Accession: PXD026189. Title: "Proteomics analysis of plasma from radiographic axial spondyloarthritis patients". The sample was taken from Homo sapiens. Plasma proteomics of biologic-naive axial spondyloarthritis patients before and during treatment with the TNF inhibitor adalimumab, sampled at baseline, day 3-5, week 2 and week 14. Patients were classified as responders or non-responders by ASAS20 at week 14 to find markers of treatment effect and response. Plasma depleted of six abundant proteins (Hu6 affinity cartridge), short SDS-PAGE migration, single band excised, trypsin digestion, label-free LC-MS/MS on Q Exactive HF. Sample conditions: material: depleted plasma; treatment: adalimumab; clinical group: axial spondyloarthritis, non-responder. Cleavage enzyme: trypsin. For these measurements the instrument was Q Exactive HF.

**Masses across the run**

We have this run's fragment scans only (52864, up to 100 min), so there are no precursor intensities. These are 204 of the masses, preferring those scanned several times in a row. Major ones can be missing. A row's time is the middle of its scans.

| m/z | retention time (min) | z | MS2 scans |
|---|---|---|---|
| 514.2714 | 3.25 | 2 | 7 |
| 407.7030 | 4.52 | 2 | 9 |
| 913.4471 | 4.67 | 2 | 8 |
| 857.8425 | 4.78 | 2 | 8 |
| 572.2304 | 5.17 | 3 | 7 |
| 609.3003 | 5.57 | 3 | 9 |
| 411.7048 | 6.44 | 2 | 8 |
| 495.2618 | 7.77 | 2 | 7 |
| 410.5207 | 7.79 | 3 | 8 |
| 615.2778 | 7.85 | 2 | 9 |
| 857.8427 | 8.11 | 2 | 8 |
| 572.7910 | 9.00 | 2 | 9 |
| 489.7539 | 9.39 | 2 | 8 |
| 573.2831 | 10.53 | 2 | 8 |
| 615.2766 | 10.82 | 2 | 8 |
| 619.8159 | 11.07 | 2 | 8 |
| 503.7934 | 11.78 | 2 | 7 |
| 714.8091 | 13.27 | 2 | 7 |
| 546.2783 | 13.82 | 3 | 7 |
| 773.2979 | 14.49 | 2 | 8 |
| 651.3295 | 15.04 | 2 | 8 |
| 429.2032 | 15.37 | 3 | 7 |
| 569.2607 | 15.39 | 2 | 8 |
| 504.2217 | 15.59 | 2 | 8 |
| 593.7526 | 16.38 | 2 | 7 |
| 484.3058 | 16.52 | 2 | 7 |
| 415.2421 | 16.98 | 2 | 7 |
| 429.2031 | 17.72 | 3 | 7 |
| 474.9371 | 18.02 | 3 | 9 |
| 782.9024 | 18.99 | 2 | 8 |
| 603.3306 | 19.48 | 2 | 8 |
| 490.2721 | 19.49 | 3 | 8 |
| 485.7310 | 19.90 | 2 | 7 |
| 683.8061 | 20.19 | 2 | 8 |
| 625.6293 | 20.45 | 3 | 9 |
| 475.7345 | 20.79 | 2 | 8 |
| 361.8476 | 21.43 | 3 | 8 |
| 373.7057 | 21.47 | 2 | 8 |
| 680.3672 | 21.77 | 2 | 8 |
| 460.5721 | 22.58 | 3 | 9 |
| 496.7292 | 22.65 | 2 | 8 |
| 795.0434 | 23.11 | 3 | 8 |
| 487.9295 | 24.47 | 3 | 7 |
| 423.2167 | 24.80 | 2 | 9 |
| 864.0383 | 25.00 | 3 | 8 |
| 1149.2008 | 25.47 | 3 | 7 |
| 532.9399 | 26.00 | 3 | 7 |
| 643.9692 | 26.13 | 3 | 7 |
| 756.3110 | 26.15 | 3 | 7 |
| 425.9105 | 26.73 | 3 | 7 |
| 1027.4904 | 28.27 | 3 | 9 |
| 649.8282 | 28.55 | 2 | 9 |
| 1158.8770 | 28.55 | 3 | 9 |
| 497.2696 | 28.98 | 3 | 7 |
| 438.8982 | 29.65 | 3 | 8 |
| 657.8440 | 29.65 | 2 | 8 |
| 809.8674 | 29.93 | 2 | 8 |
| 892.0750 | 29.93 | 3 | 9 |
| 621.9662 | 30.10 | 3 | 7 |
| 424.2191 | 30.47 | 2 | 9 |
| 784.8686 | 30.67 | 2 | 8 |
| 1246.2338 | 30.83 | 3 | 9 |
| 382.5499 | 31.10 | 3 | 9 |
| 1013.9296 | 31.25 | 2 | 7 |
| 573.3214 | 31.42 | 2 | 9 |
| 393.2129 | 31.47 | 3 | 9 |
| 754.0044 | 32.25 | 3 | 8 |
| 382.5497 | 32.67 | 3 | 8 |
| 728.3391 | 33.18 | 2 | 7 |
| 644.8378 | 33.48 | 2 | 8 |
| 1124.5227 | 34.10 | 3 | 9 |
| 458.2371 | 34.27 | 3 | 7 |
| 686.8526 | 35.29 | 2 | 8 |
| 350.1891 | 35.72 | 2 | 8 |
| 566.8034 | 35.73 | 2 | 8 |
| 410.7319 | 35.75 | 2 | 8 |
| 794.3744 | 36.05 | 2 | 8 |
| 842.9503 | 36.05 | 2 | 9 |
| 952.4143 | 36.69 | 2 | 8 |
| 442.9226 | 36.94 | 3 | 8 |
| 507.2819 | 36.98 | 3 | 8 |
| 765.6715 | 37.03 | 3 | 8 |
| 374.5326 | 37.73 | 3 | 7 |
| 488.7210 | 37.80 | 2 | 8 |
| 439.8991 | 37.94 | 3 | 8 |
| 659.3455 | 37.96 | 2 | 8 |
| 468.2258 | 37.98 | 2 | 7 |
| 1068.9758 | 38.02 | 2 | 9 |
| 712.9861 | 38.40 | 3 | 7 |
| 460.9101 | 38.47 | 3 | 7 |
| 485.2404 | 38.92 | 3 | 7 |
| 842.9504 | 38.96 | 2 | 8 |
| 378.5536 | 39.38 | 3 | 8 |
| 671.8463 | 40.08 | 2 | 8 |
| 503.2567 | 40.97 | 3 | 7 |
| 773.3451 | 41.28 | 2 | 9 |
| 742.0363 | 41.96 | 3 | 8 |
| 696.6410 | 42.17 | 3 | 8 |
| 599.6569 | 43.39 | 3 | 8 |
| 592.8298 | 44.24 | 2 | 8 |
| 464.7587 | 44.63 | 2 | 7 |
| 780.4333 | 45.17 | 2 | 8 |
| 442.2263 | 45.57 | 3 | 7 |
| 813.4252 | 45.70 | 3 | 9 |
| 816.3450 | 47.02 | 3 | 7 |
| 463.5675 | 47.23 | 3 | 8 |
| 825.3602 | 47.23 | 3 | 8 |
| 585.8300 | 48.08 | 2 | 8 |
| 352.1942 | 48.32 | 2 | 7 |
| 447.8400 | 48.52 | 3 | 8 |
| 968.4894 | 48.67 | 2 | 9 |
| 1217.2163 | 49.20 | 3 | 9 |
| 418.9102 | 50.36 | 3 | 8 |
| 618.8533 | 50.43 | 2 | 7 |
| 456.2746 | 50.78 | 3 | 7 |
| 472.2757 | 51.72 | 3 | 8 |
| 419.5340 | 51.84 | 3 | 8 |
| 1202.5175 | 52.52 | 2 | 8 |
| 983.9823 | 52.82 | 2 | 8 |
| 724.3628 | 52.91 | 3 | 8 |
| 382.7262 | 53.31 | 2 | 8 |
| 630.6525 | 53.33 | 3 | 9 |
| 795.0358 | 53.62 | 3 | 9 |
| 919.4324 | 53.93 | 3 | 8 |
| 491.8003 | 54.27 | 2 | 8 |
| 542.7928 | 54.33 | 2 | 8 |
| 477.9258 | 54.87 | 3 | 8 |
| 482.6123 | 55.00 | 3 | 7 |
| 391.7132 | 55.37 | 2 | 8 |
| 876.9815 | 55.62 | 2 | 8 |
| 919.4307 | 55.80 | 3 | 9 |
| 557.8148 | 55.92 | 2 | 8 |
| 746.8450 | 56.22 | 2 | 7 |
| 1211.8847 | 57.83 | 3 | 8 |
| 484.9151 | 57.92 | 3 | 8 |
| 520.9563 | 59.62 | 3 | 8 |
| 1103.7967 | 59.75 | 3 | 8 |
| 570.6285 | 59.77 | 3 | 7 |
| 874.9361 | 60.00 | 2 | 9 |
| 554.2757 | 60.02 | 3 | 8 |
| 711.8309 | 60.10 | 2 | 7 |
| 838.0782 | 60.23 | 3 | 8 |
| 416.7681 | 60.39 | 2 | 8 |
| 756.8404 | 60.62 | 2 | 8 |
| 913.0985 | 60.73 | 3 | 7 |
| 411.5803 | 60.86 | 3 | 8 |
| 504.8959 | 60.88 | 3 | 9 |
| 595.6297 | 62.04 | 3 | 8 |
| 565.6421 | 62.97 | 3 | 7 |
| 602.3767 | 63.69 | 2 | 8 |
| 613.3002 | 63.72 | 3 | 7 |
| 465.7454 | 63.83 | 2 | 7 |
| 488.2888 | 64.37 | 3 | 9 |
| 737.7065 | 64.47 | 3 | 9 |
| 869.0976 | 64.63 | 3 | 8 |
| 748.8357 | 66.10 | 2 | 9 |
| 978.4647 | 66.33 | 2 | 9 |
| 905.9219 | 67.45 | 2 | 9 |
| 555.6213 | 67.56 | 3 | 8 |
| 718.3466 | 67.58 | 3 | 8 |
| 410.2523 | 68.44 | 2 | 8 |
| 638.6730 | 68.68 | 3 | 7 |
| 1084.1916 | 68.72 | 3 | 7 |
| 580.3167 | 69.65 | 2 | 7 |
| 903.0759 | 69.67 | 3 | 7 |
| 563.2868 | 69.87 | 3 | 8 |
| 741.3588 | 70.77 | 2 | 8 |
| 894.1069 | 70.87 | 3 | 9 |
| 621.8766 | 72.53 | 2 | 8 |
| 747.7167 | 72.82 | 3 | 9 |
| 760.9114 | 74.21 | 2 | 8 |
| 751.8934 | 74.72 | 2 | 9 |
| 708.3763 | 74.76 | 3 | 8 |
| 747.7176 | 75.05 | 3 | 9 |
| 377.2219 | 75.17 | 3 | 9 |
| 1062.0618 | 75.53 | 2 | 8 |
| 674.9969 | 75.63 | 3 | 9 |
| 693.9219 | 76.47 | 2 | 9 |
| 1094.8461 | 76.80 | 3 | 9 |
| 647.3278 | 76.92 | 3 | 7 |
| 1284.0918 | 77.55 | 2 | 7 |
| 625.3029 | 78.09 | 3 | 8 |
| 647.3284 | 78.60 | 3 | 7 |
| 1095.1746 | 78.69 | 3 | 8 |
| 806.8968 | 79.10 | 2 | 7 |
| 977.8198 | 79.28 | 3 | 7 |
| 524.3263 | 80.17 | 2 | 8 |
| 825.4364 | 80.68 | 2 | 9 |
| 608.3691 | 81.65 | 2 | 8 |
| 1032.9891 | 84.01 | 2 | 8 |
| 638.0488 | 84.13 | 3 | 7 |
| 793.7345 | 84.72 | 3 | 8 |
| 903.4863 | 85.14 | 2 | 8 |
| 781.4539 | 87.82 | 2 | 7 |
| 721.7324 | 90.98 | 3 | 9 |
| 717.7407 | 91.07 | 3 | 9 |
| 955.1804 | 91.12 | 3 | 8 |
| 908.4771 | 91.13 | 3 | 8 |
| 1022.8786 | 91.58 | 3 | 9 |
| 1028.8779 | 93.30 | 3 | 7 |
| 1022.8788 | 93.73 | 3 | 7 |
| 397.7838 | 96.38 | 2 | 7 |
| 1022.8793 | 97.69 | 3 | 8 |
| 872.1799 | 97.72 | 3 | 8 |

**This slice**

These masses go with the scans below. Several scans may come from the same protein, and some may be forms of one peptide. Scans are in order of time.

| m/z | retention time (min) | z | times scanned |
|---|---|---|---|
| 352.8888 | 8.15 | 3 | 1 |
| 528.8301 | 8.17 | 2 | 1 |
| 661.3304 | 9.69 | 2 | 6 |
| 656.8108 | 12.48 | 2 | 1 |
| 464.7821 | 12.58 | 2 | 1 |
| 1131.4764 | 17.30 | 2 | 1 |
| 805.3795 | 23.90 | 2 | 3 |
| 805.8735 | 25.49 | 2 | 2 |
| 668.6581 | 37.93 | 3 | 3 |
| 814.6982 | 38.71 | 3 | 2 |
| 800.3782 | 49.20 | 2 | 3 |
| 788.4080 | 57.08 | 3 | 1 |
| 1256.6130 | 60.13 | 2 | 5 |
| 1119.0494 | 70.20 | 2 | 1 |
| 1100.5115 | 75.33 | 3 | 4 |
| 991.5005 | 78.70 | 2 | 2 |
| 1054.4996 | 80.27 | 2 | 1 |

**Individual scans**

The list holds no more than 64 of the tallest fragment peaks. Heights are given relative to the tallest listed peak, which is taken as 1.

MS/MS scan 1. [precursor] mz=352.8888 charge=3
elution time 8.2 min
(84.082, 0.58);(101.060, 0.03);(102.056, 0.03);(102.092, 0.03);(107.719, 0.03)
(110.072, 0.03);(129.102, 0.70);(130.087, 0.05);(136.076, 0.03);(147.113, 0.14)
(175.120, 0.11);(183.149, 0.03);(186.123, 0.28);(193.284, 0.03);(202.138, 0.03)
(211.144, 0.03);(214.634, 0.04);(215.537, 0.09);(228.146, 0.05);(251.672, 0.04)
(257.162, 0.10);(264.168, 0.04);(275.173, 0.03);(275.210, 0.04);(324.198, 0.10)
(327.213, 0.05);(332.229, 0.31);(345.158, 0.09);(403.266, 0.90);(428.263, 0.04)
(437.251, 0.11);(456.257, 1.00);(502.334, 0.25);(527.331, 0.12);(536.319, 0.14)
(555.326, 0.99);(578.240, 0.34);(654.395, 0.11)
Shortlist: {"ARVQ[Deamidated]VVAGKK": "99%"}
Fragment assignments: 147.113 = y1+, 275.210 = y2+, 332.229 = y3+, 403.266 = y4+, 202.138 = y4++, 502.334 = y5+, 251.672 = y5++, 228.146 = b2+, 327.213 = b3+, 456.257 = b4+, 555.326 = b5+, 654.395 = b6+, 129.102 = y1-H2O+, 130.087 = y1-NH3+, 428.263 = a4+, 527.331 = a5+, 186.123 = internal GK, 257.162 = internal AGK, 84.082 = imm. K-NH3

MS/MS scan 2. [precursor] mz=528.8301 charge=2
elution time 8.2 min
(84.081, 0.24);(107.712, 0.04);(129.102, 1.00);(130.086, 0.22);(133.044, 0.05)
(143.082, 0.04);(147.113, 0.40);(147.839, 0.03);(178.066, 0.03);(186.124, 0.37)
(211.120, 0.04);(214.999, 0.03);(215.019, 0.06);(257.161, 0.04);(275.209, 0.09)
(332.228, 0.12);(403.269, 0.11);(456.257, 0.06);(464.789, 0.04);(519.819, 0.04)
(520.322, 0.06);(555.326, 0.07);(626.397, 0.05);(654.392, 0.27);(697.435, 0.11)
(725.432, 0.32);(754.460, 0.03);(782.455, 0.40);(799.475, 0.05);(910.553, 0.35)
The same neutral mass as scan 1, in a different charge state and at about the same time. Recurring here: scan 1's b4+, b5+, b6+, y1+, y2+, y3+ and y4+.
Shortlist: {"ARVQ[Deamidated]VVAGKK": "95%"}
Fragment assignments: 147.113 = y1+, 275.209 = y2+, 332.228 = y3+, 403.269 = y4+, 456.257 = b4+, 555.326 = b5+, 654.392 = b6+, 725.432 = b7+, 782.455 = b8+, 910.553 = b9+, 129.102 = y1-H2O+, 130.086 = y1-NH3+, 211.120 = b2-NH3+, 626.397 = a6+, 697.435 = a7+, 754.460 = a8+, 519.819 = precursor-H2O++, 520.322 = precursor-NH3++, 186.124 = internal GK, 257.161 = internal AGK, 84.081 = imm. K-NH3

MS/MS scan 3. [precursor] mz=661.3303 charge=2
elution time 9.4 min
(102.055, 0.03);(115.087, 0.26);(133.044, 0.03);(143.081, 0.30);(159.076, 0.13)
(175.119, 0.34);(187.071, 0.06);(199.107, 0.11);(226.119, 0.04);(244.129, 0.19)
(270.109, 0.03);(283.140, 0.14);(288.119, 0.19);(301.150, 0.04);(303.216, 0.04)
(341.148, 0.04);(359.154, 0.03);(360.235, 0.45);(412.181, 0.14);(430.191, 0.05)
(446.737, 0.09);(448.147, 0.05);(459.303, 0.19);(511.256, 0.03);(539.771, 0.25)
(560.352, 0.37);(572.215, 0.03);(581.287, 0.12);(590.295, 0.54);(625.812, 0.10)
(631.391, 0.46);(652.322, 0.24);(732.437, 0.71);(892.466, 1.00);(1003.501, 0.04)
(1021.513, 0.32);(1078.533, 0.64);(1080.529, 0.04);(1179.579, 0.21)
Shortlist: {"AATGEC[Carbamidomethyl]TATVGKR": "99%"}
Fragment assignments: 175.119 = y1+, 303.216 = y2+, 360.235 = y3+, 459.303 = y4+, 560.352 = y5+, 631.391 = y6+, 732.437 = y7+, 892.466 = y8+, 446.737 = y8++, 1021.513 = y9+, 511.256 = y9++, 1078.533 = y10+, 539.771 = y10++, 1179.579 = y11+, 590.295 = y11++, 625.812 = y12++, 143.081 = b2+, 244.129 = b3+, 301.150 = b4+, 430.191 = b5+, 1003.501 = y9-H2O+, 581.287 = y11-H2O++, 226.119 = b3-H2O+, 283.140 = b4-H2O+, 412.181 = b5-H2O+, 572.215 = b6-H2O+, 115.087 = a2+, 652.322 = precursor-H2O++, 159.076 = internal TG, 187.071 = internal GE, 270.109 = internal TGE-H2O, 288.119 = internal TGE, 359.154 = internal ATGE, 448.147 = internal TGEC[Carbamidomethyl], 102.055 = imm. E, 133.044 = imm. C(cam)

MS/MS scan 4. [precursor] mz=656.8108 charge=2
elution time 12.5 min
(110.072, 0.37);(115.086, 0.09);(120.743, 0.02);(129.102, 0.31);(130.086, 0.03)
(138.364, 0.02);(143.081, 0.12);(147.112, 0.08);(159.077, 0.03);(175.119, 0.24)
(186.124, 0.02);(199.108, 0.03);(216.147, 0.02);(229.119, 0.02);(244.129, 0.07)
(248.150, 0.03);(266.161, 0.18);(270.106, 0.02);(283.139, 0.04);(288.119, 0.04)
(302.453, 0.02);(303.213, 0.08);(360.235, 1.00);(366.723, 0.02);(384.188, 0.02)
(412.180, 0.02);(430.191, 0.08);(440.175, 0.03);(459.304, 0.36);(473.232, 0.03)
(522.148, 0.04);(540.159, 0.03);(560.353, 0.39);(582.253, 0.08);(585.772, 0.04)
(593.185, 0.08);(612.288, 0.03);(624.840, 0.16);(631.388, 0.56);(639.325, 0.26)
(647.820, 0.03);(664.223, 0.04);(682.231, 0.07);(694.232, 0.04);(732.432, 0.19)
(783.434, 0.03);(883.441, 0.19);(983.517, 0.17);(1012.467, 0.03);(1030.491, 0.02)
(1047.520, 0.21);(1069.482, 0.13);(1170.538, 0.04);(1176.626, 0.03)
Compared with scan 3, this peptide measures about 9.04 Da lighter. Recurring here: scan 3's b5+, y1+, y2+, y3+, y4+, y5+, y6+ and y7+. Shifted by that mass, divided by the ion's charge: that scan's y8+ to 883.441, y9+ to 1012.467, y10+ to 1069.482, y11+ to 1170.538, y11++ to 585.772.
Shortlist: {"AATGEC[Trioxidation]TATVGKR": "90%"}
Fragment assignments: 175.119 = y1+, 303.213 = y2+, 360.235 = y3+, 459.304 = y4+, 560.353 = y5+, 631.388 = y6+, 732.432 = y7+, 366.723 = y7++, 883.441 = y8+, 1012.467 = y9+, 1069.482 = y10+, 1170.538 = y11+, 585.772 = y11++, 143.081 = b2+, 244.129 = b3+, 430.191 = b5+, 682.231 = b7+, 612.288 = y12-H2O++, 283.139 = b4-H2O+, 412.180 = b5-H2O+, 664.223 = b7-H2O+, 115.086 = a2+, 159.077 = internal TG, 186.124 = internal GK, 270.106 = internal TGE-H2O, 288.119 = internal TGE

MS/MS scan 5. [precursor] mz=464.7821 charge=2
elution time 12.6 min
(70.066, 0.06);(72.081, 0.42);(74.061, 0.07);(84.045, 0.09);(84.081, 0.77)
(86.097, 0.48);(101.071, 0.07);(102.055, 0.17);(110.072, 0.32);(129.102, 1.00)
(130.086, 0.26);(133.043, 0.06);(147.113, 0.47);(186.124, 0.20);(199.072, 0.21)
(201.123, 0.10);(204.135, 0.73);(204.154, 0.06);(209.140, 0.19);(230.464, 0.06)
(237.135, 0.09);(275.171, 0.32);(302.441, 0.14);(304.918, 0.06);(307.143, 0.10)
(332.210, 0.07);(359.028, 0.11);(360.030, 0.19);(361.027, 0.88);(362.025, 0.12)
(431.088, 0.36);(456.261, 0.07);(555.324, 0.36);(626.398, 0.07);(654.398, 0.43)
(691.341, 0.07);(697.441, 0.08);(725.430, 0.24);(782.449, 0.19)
Relative to scan 1, this peptide measures about 128.09 Da lighter. Shared peaks include that scan's b4+, b5+, b6+ and y1+. Shifted by that mass: that scan's y3+ to 204.135 (y2+ here), y4+ to 275.171 (y3+ here).
Shortlist: {"ARVQ[Deamidated]VVAGK": "95%"}
Fragment assignments: 147.113 = y1+, 204.135 = y2+, 275.171 = y3+, 456.261 = b4+, 555.324 = b5+, 654.398 = b6+, 725.430 = b7+, 782.449 = b8+, 129.102 = y1-H2O+, 130.086 = y1-NH3+, 186.124 = y2-H2O+, 626.398 = a6+, 72.081 = imm. V, 84.081 = imm. K-NH3

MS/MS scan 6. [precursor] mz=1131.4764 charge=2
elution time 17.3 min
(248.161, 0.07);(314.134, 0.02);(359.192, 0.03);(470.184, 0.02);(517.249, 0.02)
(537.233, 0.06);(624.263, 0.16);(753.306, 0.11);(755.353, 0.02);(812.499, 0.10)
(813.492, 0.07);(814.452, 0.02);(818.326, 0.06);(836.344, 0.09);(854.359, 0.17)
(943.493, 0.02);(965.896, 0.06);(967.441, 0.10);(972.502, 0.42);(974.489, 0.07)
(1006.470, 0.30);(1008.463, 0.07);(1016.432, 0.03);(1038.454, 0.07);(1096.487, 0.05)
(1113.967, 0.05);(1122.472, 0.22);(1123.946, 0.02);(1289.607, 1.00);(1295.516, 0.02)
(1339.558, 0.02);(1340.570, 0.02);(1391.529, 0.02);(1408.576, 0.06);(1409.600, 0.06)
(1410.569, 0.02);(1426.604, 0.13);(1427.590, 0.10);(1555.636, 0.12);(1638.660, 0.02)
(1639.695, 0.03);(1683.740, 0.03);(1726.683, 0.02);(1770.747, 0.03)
Shortlist: {"ETTC[Carbamidomethyl]SKESNEELTESC[Carbamidomethyl]ETK": "99%"}
Fragment assignments: 248.161 = y2+, 537.233 = y4+, 624.263 = y5+, 753.306 = y6+, 854.359 = y7+, 967.441 = y8+, 1096.487 = y9+, 1339.558 = y11+, 1426.604 = y12+, 1555.636 = y13+, 1683.740 = y14+, 1770.747 = y15+, 965.896 = y16++, 1016.432 = y17++, 836.344 = b7+, 1295.516 = b11+, 1408.576 = b12+, 1638.660 = b14+, 359.192 = y3-H2O+, 1409.600 = y12-NH3+, 314.134 = b3-H2O+, 818.326 = b7-H2O+, 1122.472 = precursor-H2O++, 1340.570 = y11+ 13C

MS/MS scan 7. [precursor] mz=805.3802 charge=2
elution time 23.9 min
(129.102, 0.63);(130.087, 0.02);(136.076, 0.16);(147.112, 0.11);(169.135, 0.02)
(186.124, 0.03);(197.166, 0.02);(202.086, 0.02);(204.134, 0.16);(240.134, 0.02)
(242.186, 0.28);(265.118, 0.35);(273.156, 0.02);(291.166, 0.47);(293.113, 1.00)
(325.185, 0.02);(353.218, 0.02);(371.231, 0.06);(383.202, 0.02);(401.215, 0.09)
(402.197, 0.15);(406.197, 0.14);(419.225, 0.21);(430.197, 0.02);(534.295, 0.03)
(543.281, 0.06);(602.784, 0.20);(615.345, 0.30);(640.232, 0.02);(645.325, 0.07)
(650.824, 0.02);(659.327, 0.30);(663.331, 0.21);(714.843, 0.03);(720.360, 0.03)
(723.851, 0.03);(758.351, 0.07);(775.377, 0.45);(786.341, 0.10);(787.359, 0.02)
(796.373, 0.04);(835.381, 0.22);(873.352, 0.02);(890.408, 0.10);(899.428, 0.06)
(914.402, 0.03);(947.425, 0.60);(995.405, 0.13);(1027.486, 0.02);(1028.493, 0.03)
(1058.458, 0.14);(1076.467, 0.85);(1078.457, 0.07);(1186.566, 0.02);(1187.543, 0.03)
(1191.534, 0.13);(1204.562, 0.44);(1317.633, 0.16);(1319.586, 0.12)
Shortlist: {"YEIKEGDC[Carbamidomethyl]PVQSGK": "99%"}
Fragment assignments: 147.112 = y1+, 204.134 = y2+, 291.166 = y3+, 419.225 = y4+, 615.345 = y6+, 775.377 = y7+, 890.408 = y8+, 947.425 = y9+, 1076.467 = y10+, 1204.562 = y11+, 602.784 = y11++, 659.327 = y12++, 723.851 = y13++, 293.113 = b2+, 406.197 = b3+, 534.295 = b4+, 663.331 = b5+, 720.360 = b6+, 835.381 = b7+, 995.405 = b8+, 1191.534 = b10+, 1319.586 = b11+, 129.102 = y1-H2O+, 130.087 = y1-NH3+, 186.124 = y2-H2O+, 273.156 = y3-H2O+, 401.215 = y4-H2O+, 402.197 = y4-NH3+, 758.351 = y7-NH3+, 1058.458 = y10-H2O+, 1187.543 = y11-NH3+, 714.843 = y13-H2O++, 645.325 = b5-H2O+, 265.118 = a2+, 796.373 = precursor-H2O++, 242.186 = internal IK, 325.185 = internal PVQ, 353.218 = internal EIK-H2O, 371.231 = internal EIK, 136.076 = imm. Y

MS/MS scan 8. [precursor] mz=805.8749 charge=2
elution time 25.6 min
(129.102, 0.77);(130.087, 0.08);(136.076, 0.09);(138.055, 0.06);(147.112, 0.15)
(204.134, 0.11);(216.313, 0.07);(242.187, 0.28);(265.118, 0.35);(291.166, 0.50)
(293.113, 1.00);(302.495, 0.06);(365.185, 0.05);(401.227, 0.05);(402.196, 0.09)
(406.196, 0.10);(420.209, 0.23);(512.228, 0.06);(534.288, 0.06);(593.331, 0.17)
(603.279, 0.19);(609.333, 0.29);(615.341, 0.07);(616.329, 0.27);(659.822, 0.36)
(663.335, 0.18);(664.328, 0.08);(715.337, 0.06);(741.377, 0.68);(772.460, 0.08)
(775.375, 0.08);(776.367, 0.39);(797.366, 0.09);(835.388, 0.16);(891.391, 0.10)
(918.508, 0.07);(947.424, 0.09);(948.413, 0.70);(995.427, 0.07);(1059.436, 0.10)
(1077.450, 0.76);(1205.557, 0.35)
Compared with scan 7, the neutral mass is about 0.99 Da heavier. The peaks in common include that scan's b3+, b4+, b5+, b7+, b8+, y1+, y2+ and y3+. Moved by the same mass: that scan's y4+ to 420.209, y6+ to 616.329, y7+ to 776.367, y8+ to 891.391, y9+ to 948.413.
Shortlist: {"YEIKEGDC[Carbamidomethyl]PVQ[Deamidated]SGK": "99%"}
Fragment assignments: 147.112 = y1+, 204.134 = y2+, 291.166 = y3+, 420.209 = y4+, 616.329 = y6+, 776.367 = y7+, 891.391 = y8+, 948.413 = y9+, 1077.450 = y10+, 1205.557 = y11+, 603.279 = y11++, 659.822 = y12++, 293.113 = b2+, 406.196 = b3+, 534.288 = b4+, 663.335 = b5+, 835.388 = b7+, 995.427 = b8+, 129.102 = y1-H2O+, 130.087 = y1-NH3+, 402.196 = y4-H2O+, 1059.436 = y10-H2O+, 715.337 = y13-H2O++, 265.118 = a2+, 797.366 = precursor-NH3++, 242.187 = internal IK, 136.076 = imm. Y

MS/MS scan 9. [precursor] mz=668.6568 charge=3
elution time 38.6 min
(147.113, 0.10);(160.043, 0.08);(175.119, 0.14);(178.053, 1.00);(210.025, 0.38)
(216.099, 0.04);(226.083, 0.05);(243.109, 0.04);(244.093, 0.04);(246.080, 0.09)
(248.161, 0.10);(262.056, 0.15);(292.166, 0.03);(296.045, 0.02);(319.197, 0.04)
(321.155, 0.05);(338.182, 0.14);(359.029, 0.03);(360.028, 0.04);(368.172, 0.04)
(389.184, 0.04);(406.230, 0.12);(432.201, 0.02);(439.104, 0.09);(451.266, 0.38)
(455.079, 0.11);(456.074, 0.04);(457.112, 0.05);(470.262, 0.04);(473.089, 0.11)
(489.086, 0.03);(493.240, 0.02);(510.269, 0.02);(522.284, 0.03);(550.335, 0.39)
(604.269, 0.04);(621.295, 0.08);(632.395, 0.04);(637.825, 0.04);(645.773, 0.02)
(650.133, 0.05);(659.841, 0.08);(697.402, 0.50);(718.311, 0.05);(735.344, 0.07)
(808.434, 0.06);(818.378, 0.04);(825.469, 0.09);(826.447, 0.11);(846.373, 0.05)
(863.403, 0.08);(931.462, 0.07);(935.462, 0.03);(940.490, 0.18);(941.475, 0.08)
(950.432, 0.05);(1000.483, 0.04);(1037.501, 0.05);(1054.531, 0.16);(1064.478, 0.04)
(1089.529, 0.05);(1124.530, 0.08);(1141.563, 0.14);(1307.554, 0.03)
Shortlist: {"KYNSQNQSNNQ[Deamidated]FVLYR": "75%", "KYNSQNQSNN[Deamidated]QFVLYR": "25%"}
Fragment assignments, taking the likeliest candidate: 175.119 = y1+, 338.182 = y2+, 451.266 = y3+, 550.335 = y4+, 697.402 = y5+, 826.447 = y6+, 940.490 = y7+, 1054.531 = y8+, 1141.563 = y9+, 292.166 = b2+, 493.240 = b4+, 621.295 = b5+, 735.344 = b6+, 368.172 = b6++, 863.403 = b7+, 432.201 = b7++, 950.432 = b8+, 1064.478 = b9+, 1307.554 = b11+, 321.155 = y2-NH3+, 1037.501 = y8-NH3+, 1124.530 = y9-NH3+, 389.184 = b3-NH3+, 604.269 = b5-NH3+, 718.311 = b6-NH3+, 846.373 = b7-NH3+, 645.773 = b11-NH3++, 216.099 = internal SQ, 243.109 = internal QN, 244.093 = internal NQ[Deamidated]

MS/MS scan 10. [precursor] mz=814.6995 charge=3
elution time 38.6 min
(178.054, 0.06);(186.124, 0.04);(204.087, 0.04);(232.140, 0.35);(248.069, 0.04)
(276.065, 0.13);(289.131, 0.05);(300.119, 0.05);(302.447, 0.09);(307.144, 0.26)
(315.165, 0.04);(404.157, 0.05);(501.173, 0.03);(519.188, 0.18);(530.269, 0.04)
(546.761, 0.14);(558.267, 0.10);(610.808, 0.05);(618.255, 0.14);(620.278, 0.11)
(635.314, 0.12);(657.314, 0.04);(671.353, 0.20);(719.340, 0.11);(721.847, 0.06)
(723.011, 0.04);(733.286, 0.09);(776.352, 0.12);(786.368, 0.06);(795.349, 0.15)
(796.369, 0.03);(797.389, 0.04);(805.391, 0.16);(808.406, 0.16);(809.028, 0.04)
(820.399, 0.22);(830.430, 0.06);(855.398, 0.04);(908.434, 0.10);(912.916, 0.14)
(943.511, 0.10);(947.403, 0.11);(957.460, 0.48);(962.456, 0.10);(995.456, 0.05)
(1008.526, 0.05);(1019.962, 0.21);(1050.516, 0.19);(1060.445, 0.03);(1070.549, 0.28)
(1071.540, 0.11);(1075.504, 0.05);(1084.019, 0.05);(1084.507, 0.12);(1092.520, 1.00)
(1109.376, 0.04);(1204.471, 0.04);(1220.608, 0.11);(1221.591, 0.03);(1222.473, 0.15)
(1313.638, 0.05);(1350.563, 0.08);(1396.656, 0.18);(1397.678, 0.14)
Shortlist: {"DC[Carbamidomethyl]KDVDEC[Carbamidomethyl]SLKPSIC[Carbamidomethyl]GTAVC[Carbamidomethyl]K": "99%"}
Fragment assignments: 307.144 = y2+, 635.314 = y6+, 795.349 = y7+, 908.434 = y8+, 995.456 = y9+, 1092.520 = y10+, 546.761 = y10++, 1220.608 = y11+, 610.808 = y11++, 855.398 = y15++, 912.916 = y16++, 962.456 = y17++, 1019.962 = y18++, 1084.019 = y19++, 723.011 = y19+++, 776.352 = y20+++, 276.065 = b2+, 404.157 = b3+, 519.188 = b4+, 618.255 = b5+, 733.286 = b6+, 1109.376 = b9+, 1222.473 = b10+, 1350.563 = b11+, 289.131 = y2-H2O+, 1075.504 = y10-NH3+, 501.173 = b4-H2O+, 1204.471 = b10-H2O+, 248.069 = a2+, 809.028 = precursor-NH3+++

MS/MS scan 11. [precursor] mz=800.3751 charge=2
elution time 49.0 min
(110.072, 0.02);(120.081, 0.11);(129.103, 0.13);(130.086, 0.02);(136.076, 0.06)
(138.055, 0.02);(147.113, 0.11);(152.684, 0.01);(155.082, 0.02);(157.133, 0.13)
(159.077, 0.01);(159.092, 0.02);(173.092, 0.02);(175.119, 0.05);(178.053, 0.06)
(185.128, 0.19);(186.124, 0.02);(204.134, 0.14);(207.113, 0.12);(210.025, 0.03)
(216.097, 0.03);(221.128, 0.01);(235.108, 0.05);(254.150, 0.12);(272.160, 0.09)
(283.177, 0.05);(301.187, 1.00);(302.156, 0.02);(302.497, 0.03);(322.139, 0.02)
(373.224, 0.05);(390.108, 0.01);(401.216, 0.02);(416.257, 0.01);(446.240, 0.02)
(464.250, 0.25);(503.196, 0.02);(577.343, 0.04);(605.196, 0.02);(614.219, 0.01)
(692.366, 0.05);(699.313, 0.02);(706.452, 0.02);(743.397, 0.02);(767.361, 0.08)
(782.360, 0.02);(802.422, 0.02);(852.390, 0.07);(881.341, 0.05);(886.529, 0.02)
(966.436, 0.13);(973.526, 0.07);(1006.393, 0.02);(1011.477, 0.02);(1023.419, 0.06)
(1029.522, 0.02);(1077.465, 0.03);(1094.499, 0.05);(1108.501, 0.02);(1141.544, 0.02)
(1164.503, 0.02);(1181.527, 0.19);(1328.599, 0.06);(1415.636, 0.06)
Shortlist: {"IASFSQNC[Carbamidomethyl]DIYPGK": "99%"}
Fragment assignments: 147.113 = y1+, 204.134 = y2+, 301.187 = y3+, 464.250 = y4+, 577.343 = y5+, 692.366 = y6+, 852.390 = y7+, 966.436 = y8+, 1094.499 = y9+, 1181.527 = y10+, 1328.599 = y11+, 1415.636 = y12+, 185.128 = b2+, 272.160 = b3+, 1023.419 = b9+, 129.103 = y1-H2O+, 130.086 = y1-NH3+, 186.124 = y2-H2O+, 283.177 = y3-H2O+, 446.240 = y4-H2O+, 1077.465 = y9-NH3+, 1164.503 = y10-NH3+, 699.313 = y12-H2O++, 254.150 = b3-H2O+, 401.216 = b4-H2O+, 1006.393 = b9-NH3+, 157.133 = a2+, 155.082 = internal PG, 159.077 = internal AS, 207.113 = internal SF-CO, 216.097 = internal SQ, 235.108 = internal SF, 322.139 = internal SFS, 390.108 = internal NC[Carbamidomethyl]D, 120.081 = imm. F, 136.076 = imm. Y

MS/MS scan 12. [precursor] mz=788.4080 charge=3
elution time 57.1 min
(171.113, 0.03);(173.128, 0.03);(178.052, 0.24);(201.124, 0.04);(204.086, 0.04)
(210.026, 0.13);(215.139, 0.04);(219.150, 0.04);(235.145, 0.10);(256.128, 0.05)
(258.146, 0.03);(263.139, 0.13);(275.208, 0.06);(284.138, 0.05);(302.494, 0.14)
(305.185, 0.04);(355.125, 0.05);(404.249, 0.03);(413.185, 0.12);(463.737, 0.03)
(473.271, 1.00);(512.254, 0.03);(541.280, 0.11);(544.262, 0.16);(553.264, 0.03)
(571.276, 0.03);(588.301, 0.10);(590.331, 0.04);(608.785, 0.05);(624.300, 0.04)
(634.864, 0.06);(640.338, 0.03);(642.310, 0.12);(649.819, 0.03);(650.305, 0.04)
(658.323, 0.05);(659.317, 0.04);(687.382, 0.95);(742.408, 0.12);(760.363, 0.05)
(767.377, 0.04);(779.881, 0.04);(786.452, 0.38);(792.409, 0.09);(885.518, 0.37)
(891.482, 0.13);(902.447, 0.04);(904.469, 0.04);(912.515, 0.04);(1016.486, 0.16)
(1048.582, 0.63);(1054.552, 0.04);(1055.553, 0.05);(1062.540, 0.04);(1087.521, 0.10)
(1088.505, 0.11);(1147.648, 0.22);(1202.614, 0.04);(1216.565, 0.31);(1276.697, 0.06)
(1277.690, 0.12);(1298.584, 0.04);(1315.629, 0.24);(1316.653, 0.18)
Shortlist: {"KLGQSLDC[Carbamidomethyl]NAEVYVVPWEKK": "99%"}
Fragment assignments: 275.208 = y2+, 404.249 = y3+, 590.331 = y4+, 687.382 = y5+, 786.452 = y6+, 885.518 = y7+, 1048.582 = y8+, 1147.648 = y9+, 1276.697 = y10+, 742.408 = b7+, 902.447 = b8+, 1016.486 = b9+, 1087.521 = b10+, 544.262 = b10++, 1216.565 = b11+, 608.785 = b11++, 1315.629 = b12+, 658.323 = b12++, 305.185 = b6-H2O++, 171.113 = internal LG, 173.128 = internal SL-CO, 201.124 = internal SL, 235.145 = internal VY-CO, 258.146 = internal EK, 263.139 = internal VY, 284.138 = internal PW, 413.185 = internal PWE, 512.254 = internal VPWE, 541.280 = internal PWEK

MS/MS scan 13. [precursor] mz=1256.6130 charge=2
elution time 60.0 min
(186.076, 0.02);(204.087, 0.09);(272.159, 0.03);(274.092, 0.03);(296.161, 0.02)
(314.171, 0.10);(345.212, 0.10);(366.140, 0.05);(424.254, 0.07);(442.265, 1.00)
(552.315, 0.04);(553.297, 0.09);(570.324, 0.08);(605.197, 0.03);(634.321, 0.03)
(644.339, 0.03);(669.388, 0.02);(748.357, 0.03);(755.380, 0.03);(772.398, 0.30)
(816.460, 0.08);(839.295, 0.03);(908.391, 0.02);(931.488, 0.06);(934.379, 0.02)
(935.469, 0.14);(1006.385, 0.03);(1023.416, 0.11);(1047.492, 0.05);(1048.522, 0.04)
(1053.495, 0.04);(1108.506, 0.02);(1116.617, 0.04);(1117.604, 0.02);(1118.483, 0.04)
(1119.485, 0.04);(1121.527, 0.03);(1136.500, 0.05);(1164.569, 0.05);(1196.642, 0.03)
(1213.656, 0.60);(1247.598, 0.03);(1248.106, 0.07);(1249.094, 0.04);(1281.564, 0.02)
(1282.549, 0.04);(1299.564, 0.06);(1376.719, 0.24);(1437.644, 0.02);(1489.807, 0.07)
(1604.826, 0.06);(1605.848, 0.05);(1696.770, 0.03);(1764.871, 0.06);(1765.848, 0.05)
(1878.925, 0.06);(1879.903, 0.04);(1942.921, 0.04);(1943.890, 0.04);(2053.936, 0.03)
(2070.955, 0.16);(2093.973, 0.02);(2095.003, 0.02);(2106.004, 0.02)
Against scan 11, the neutral mass is about 912.48 Da heavier. Recurring here: that scan's b3+ and b9+. Moved by the same mass: scan 11's y2+ to 1116.617 (y10+ here), y3+ to 1213.656 (y11+ here), y4+ to 1376.719 (y12+ here), y5+ to 1489.807 (y13+ here), y6+ to 1604.826 (y14+ here).
Shortlist: {"IASFSQNC[Carbamidomethyl]DIYPGKDFVQPPTK": "99%"}
Fragment assignments: 345.212 = y3+, 442.265 = y4+, 570.324 = y5+, 669.388 = y6+, 816.460 = y7+, 931.488 = y8+, 1116.617 = y10+, 1213.656 = y11+, 1376.719 = y12+, 1489.807 = y13+, 1604.826 = y14+, 1764.871 = y15+, 1878.925 = y16+, 2093.973 = y18+, 1047.492 = y18++, 272.159 = b3+, 634.321 = b6+, 748.357 = b7+, 908.391 = b8+, 1023.416 = b9+, 1136.500 = b10+, 1299.564 = b11+, 1696.770 = b15+, 1942.921 = b17+, 2070.955 = b18+, 424.254 = y4-H2O+, 552.315 = y5-H2O+, 553.297 = y5-NH3+, 1196.642 = y11-NH3+, 1006.385 = b9-NH3+, 1118.483 = b10-H2O+, 1119.485 = b10-NH3+, 1281.564 = b11-H2O+, 1282.549 = b11-NH3+, 2053.936 = b18-NH3+, 1108.506 = a10+, 1247.598 = precursor-H2O++, 1248.106 = precursor-NH3++, 296.161 = internal PPT, 644.339 = internal PGKDFV

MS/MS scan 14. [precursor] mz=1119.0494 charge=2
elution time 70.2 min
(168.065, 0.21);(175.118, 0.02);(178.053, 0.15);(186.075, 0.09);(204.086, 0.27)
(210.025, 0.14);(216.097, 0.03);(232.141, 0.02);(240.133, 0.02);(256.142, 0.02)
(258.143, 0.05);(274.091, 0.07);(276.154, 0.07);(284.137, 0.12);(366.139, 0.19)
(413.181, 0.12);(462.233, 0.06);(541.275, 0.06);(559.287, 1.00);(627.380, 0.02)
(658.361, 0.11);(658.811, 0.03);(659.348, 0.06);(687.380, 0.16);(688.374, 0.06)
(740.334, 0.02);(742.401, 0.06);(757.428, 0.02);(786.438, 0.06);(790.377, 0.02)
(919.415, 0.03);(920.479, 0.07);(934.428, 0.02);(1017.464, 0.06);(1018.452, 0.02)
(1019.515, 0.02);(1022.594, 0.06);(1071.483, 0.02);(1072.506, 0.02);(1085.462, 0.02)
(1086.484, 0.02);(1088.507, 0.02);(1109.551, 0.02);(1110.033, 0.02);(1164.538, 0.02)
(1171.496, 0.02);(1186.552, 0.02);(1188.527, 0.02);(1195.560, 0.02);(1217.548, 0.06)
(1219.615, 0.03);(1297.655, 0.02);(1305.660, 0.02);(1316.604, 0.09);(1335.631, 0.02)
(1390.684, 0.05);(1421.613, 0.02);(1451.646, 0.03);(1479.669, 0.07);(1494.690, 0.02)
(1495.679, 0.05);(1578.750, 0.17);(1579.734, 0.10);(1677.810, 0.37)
Shortlist: {"KLGQSLDC[Carbamidomethyl]N[Deamidated]AEVYVVPWEK picked at isotope +1": "85%"}
Fragment assignments: 276.154 = y2+, 462.233 = y3+, 559.287 = y4+, 658.361 = y5+, 757.428 = y6+, 920.479 = y7+, 1219.615 = y10+, 1494.690 = y12+, 627.380 = b6+, 742.401 = b7+, 1017.464 = b9+, 1088.507 = b10+, 1217.548 = b11+, 1316.604 = b12+, 658.811 = b12++, 1479.669 = b13+, 740.334 = b13++, 1578.750 = b14+, 1677.810 = b15+, 258.143 = y2-H2O+, 541.275 = y4-H2O+, 1071.483 = b10-NH3+, 1109.551 = precursor-H2O++, 1110.033 = precursor-NH3++, 216.097 = internal QS, 256.142 = internal PW-CO, 284.137 = internal PW, 413.181 = internal PWE

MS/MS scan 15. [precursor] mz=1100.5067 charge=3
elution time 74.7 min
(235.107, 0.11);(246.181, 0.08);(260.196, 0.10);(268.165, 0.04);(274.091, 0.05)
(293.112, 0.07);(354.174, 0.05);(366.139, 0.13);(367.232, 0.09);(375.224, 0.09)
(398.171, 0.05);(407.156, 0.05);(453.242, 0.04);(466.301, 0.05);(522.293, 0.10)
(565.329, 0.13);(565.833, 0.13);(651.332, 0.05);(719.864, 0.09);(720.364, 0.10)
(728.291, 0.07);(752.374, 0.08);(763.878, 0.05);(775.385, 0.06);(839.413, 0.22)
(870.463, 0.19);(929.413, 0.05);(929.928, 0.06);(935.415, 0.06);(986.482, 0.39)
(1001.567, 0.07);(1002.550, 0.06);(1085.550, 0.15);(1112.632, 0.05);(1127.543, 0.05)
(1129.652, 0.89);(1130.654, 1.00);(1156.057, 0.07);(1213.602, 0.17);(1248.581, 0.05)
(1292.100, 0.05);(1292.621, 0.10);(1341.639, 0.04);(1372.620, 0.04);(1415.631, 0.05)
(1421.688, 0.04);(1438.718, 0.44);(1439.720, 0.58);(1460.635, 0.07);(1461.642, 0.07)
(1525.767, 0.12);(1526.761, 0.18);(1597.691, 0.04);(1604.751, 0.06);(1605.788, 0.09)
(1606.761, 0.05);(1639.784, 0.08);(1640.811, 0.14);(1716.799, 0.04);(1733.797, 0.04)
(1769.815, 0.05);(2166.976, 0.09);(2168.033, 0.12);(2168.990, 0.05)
Shortlist: none found

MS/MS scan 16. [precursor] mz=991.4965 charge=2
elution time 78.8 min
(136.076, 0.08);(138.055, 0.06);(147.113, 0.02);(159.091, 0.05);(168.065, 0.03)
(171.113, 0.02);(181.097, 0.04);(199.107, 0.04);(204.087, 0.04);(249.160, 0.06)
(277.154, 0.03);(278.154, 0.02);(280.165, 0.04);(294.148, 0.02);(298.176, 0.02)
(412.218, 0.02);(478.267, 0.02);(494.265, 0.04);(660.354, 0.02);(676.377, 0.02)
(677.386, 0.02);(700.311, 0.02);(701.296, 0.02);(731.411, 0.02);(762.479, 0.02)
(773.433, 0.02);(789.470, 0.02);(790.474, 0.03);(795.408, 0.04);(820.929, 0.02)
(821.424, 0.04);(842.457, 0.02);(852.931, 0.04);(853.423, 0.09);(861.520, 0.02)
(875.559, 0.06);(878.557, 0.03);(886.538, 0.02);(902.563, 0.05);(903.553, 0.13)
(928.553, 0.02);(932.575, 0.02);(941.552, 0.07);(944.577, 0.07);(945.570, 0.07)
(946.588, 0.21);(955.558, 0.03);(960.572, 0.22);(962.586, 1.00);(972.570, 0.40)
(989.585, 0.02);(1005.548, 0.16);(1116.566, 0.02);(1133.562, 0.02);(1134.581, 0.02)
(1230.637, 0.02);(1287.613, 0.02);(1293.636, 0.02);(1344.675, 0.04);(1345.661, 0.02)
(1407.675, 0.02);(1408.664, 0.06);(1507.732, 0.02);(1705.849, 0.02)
Shortlist: {"IYPTVN[Deamidated]C[Carbamidomethyl]QPLGMISLM[Oxidation]K": "55%", "IYPTVNC[Carbamidomethyl]Q[Deamidated]PLGMISLM[Oxidation]K": "25%", "IYPTVNC[Carbamidomethyl]Q[Deamidated]PLGM[Oxidation]ISLMK": "15%"}
Fragment assignments, taking the likeliest candidate: 147.113 = y1+, 294.148 = y2+, 494.265 = y4+, 795.408 = y7+, 1005.548 = y9+, 1293.636 = y11+, 1408.664 = y12+, 1507.732 = y13+, 853.423 = y15++, 277.154 = b2+, 731.411 = y7-CH4SO+, 941.552 = y9-CH4SO+, 821.424 = y15-CH4SO++, 249.160 = a2+, 136.076 = imm. Y

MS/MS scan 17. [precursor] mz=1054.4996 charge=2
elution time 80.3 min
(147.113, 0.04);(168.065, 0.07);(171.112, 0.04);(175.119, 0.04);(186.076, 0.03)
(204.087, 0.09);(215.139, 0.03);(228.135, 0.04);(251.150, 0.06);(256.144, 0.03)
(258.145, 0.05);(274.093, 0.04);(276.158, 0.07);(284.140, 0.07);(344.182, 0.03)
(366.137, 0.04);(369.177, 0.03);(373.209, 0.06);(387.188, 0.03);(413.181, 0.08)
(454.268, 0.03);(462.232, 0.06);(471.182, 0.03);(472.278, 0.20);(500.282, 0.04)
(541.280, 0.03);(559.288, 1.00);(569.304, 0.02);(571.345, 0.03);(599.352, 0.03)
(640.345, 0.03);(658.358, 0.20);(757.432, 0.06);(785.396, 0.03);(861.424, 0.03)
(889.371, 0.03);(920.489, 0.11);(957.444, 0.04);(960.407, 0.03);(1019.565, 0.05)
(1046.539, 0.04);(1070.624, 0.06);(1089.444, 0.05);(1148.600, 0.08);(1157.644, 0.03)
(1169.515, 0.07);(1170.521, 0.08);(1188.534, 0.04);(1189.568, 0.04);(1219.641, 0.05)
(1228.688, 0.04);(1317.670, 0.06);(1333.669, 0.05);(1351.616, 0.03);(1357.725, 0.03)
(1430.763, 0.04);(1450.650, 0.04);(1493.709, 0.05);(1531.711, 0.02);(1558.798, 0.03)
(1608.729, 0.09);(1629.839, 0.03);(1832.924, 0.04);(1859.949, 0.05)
Shortlist: {"LGQ[Deamidated]SLDC[Carbamidomethyl]NAEVYVVPWEK": "98%"}
Fragment assignments: 147.113 = y1+, 276.158 = y2+, 462.232 = y3+, 559.288 = y4+, 658.358 = y5+, 757.432 = y6+, 920.489 = y7+, 1019.565 = y8+, 1148.600 = y9+, 1219.641 = y10+, 1333.669 = y11+, 1493.709 = y12+, 1608.729 = y13+, 861.424 = y14++, 171.112 = b2+, 387.188 = b4+, 889.371 = b8+, 960.407 = b9+, 1089.444 = b10+, 1188.534 = b11+, 1450.650 = b13+, 258.145 = y2-H2O+, 541.280 = y4-H2O+, 640.345 = y5-H2O+, 369.177 = b4-H2O+, 1170.521 = b11-H2O+, 1531.711 = b14-H2O+, 256.144 = internal PW-CO, 284.140 = internal PW, 413.181 = internal PWE

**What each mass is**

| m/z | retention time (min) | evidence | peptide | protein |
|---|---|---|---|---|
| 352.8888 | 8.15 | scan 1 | ARVQ[Deamidated]VVAGKK | KNG1 |
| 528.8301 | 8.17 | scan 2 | ARVQ[Deamidated]VVAGKK | KNG1 |
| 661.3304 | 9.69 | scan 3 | AATGEC[Carbamidomethyl]TATVGKR | KNG1 |
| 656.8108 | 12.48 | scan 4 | AATGEC[Trioxidation]TATVGKR | KNG1 |
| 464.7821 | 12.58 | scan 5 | ARVQ[Deamidated]VVAGK | KNG1 |
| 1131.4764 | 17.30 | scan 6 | ETTC[Carbamidomethyl]SKESNEELTESC[Carbamidomethyl]ETK | KNG1 |
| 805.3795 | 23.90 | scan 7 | YEIKEGDC[Carbamidomethyl]PVQSGK | KNG1 |
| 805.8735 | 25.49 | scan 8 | YEIKEGDC[Carbamidomethyl]PVQ[Deamidated]SGK | KNG1 |
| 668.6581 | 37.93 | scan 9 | KYNSQNQSNNQ[Deamidated]FVLYR (site uncertain) | KNG1 |
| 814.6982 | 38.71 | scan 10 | DC[Carbamidomethyl]KDVDEC[Carbamidomethyl]SLKPSIC[Carbamidomethyl]GTAVC[Carbamidomethyl]K | PROS1 |
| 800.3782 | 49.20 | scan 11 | IASFSQNC[Carbamidomethyl]DIYPGK | KNG1 |
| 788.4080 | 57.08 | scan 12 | KLGQSLDC[Carbamidomethyl]NAEVYVVPWEKK | KNG1 |
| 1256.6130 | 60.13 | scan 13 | IASFSQNC[Carbamidomethyl]DIYPGKDFVQPPTK | KNG1 |
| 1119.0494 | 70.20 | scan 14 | KLGQSLDC[Carbamidomethyl]N[Deamidated]AEVYVVPWEK picked at isotope +1 | KNG1 |
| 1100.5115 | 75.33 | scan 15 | not assigned | - |
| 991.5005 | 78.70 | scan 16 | IYPTVN[Deamidated]C[Carbamidomethyl]QPLGMISLM[Oxidation]K (site uncertain) | KNG1 |
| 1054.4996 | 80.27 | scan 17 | LGQ[Deamidated]SLDC[Carbamidomethyl]NAEVYVVPWEK | KNG1 |

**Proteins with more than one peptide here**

- Scans 1, 2, 3, 4, 5, 6, 7, 8, 9, 11, 12, 13, 14, 16 and 17: 12 peptides of Kininogen-1 (KNG1, P01042). These scans cover residues 43-58, 76-89, 102-114, 241-262, 307-316 and 325-380 of its 644 residues.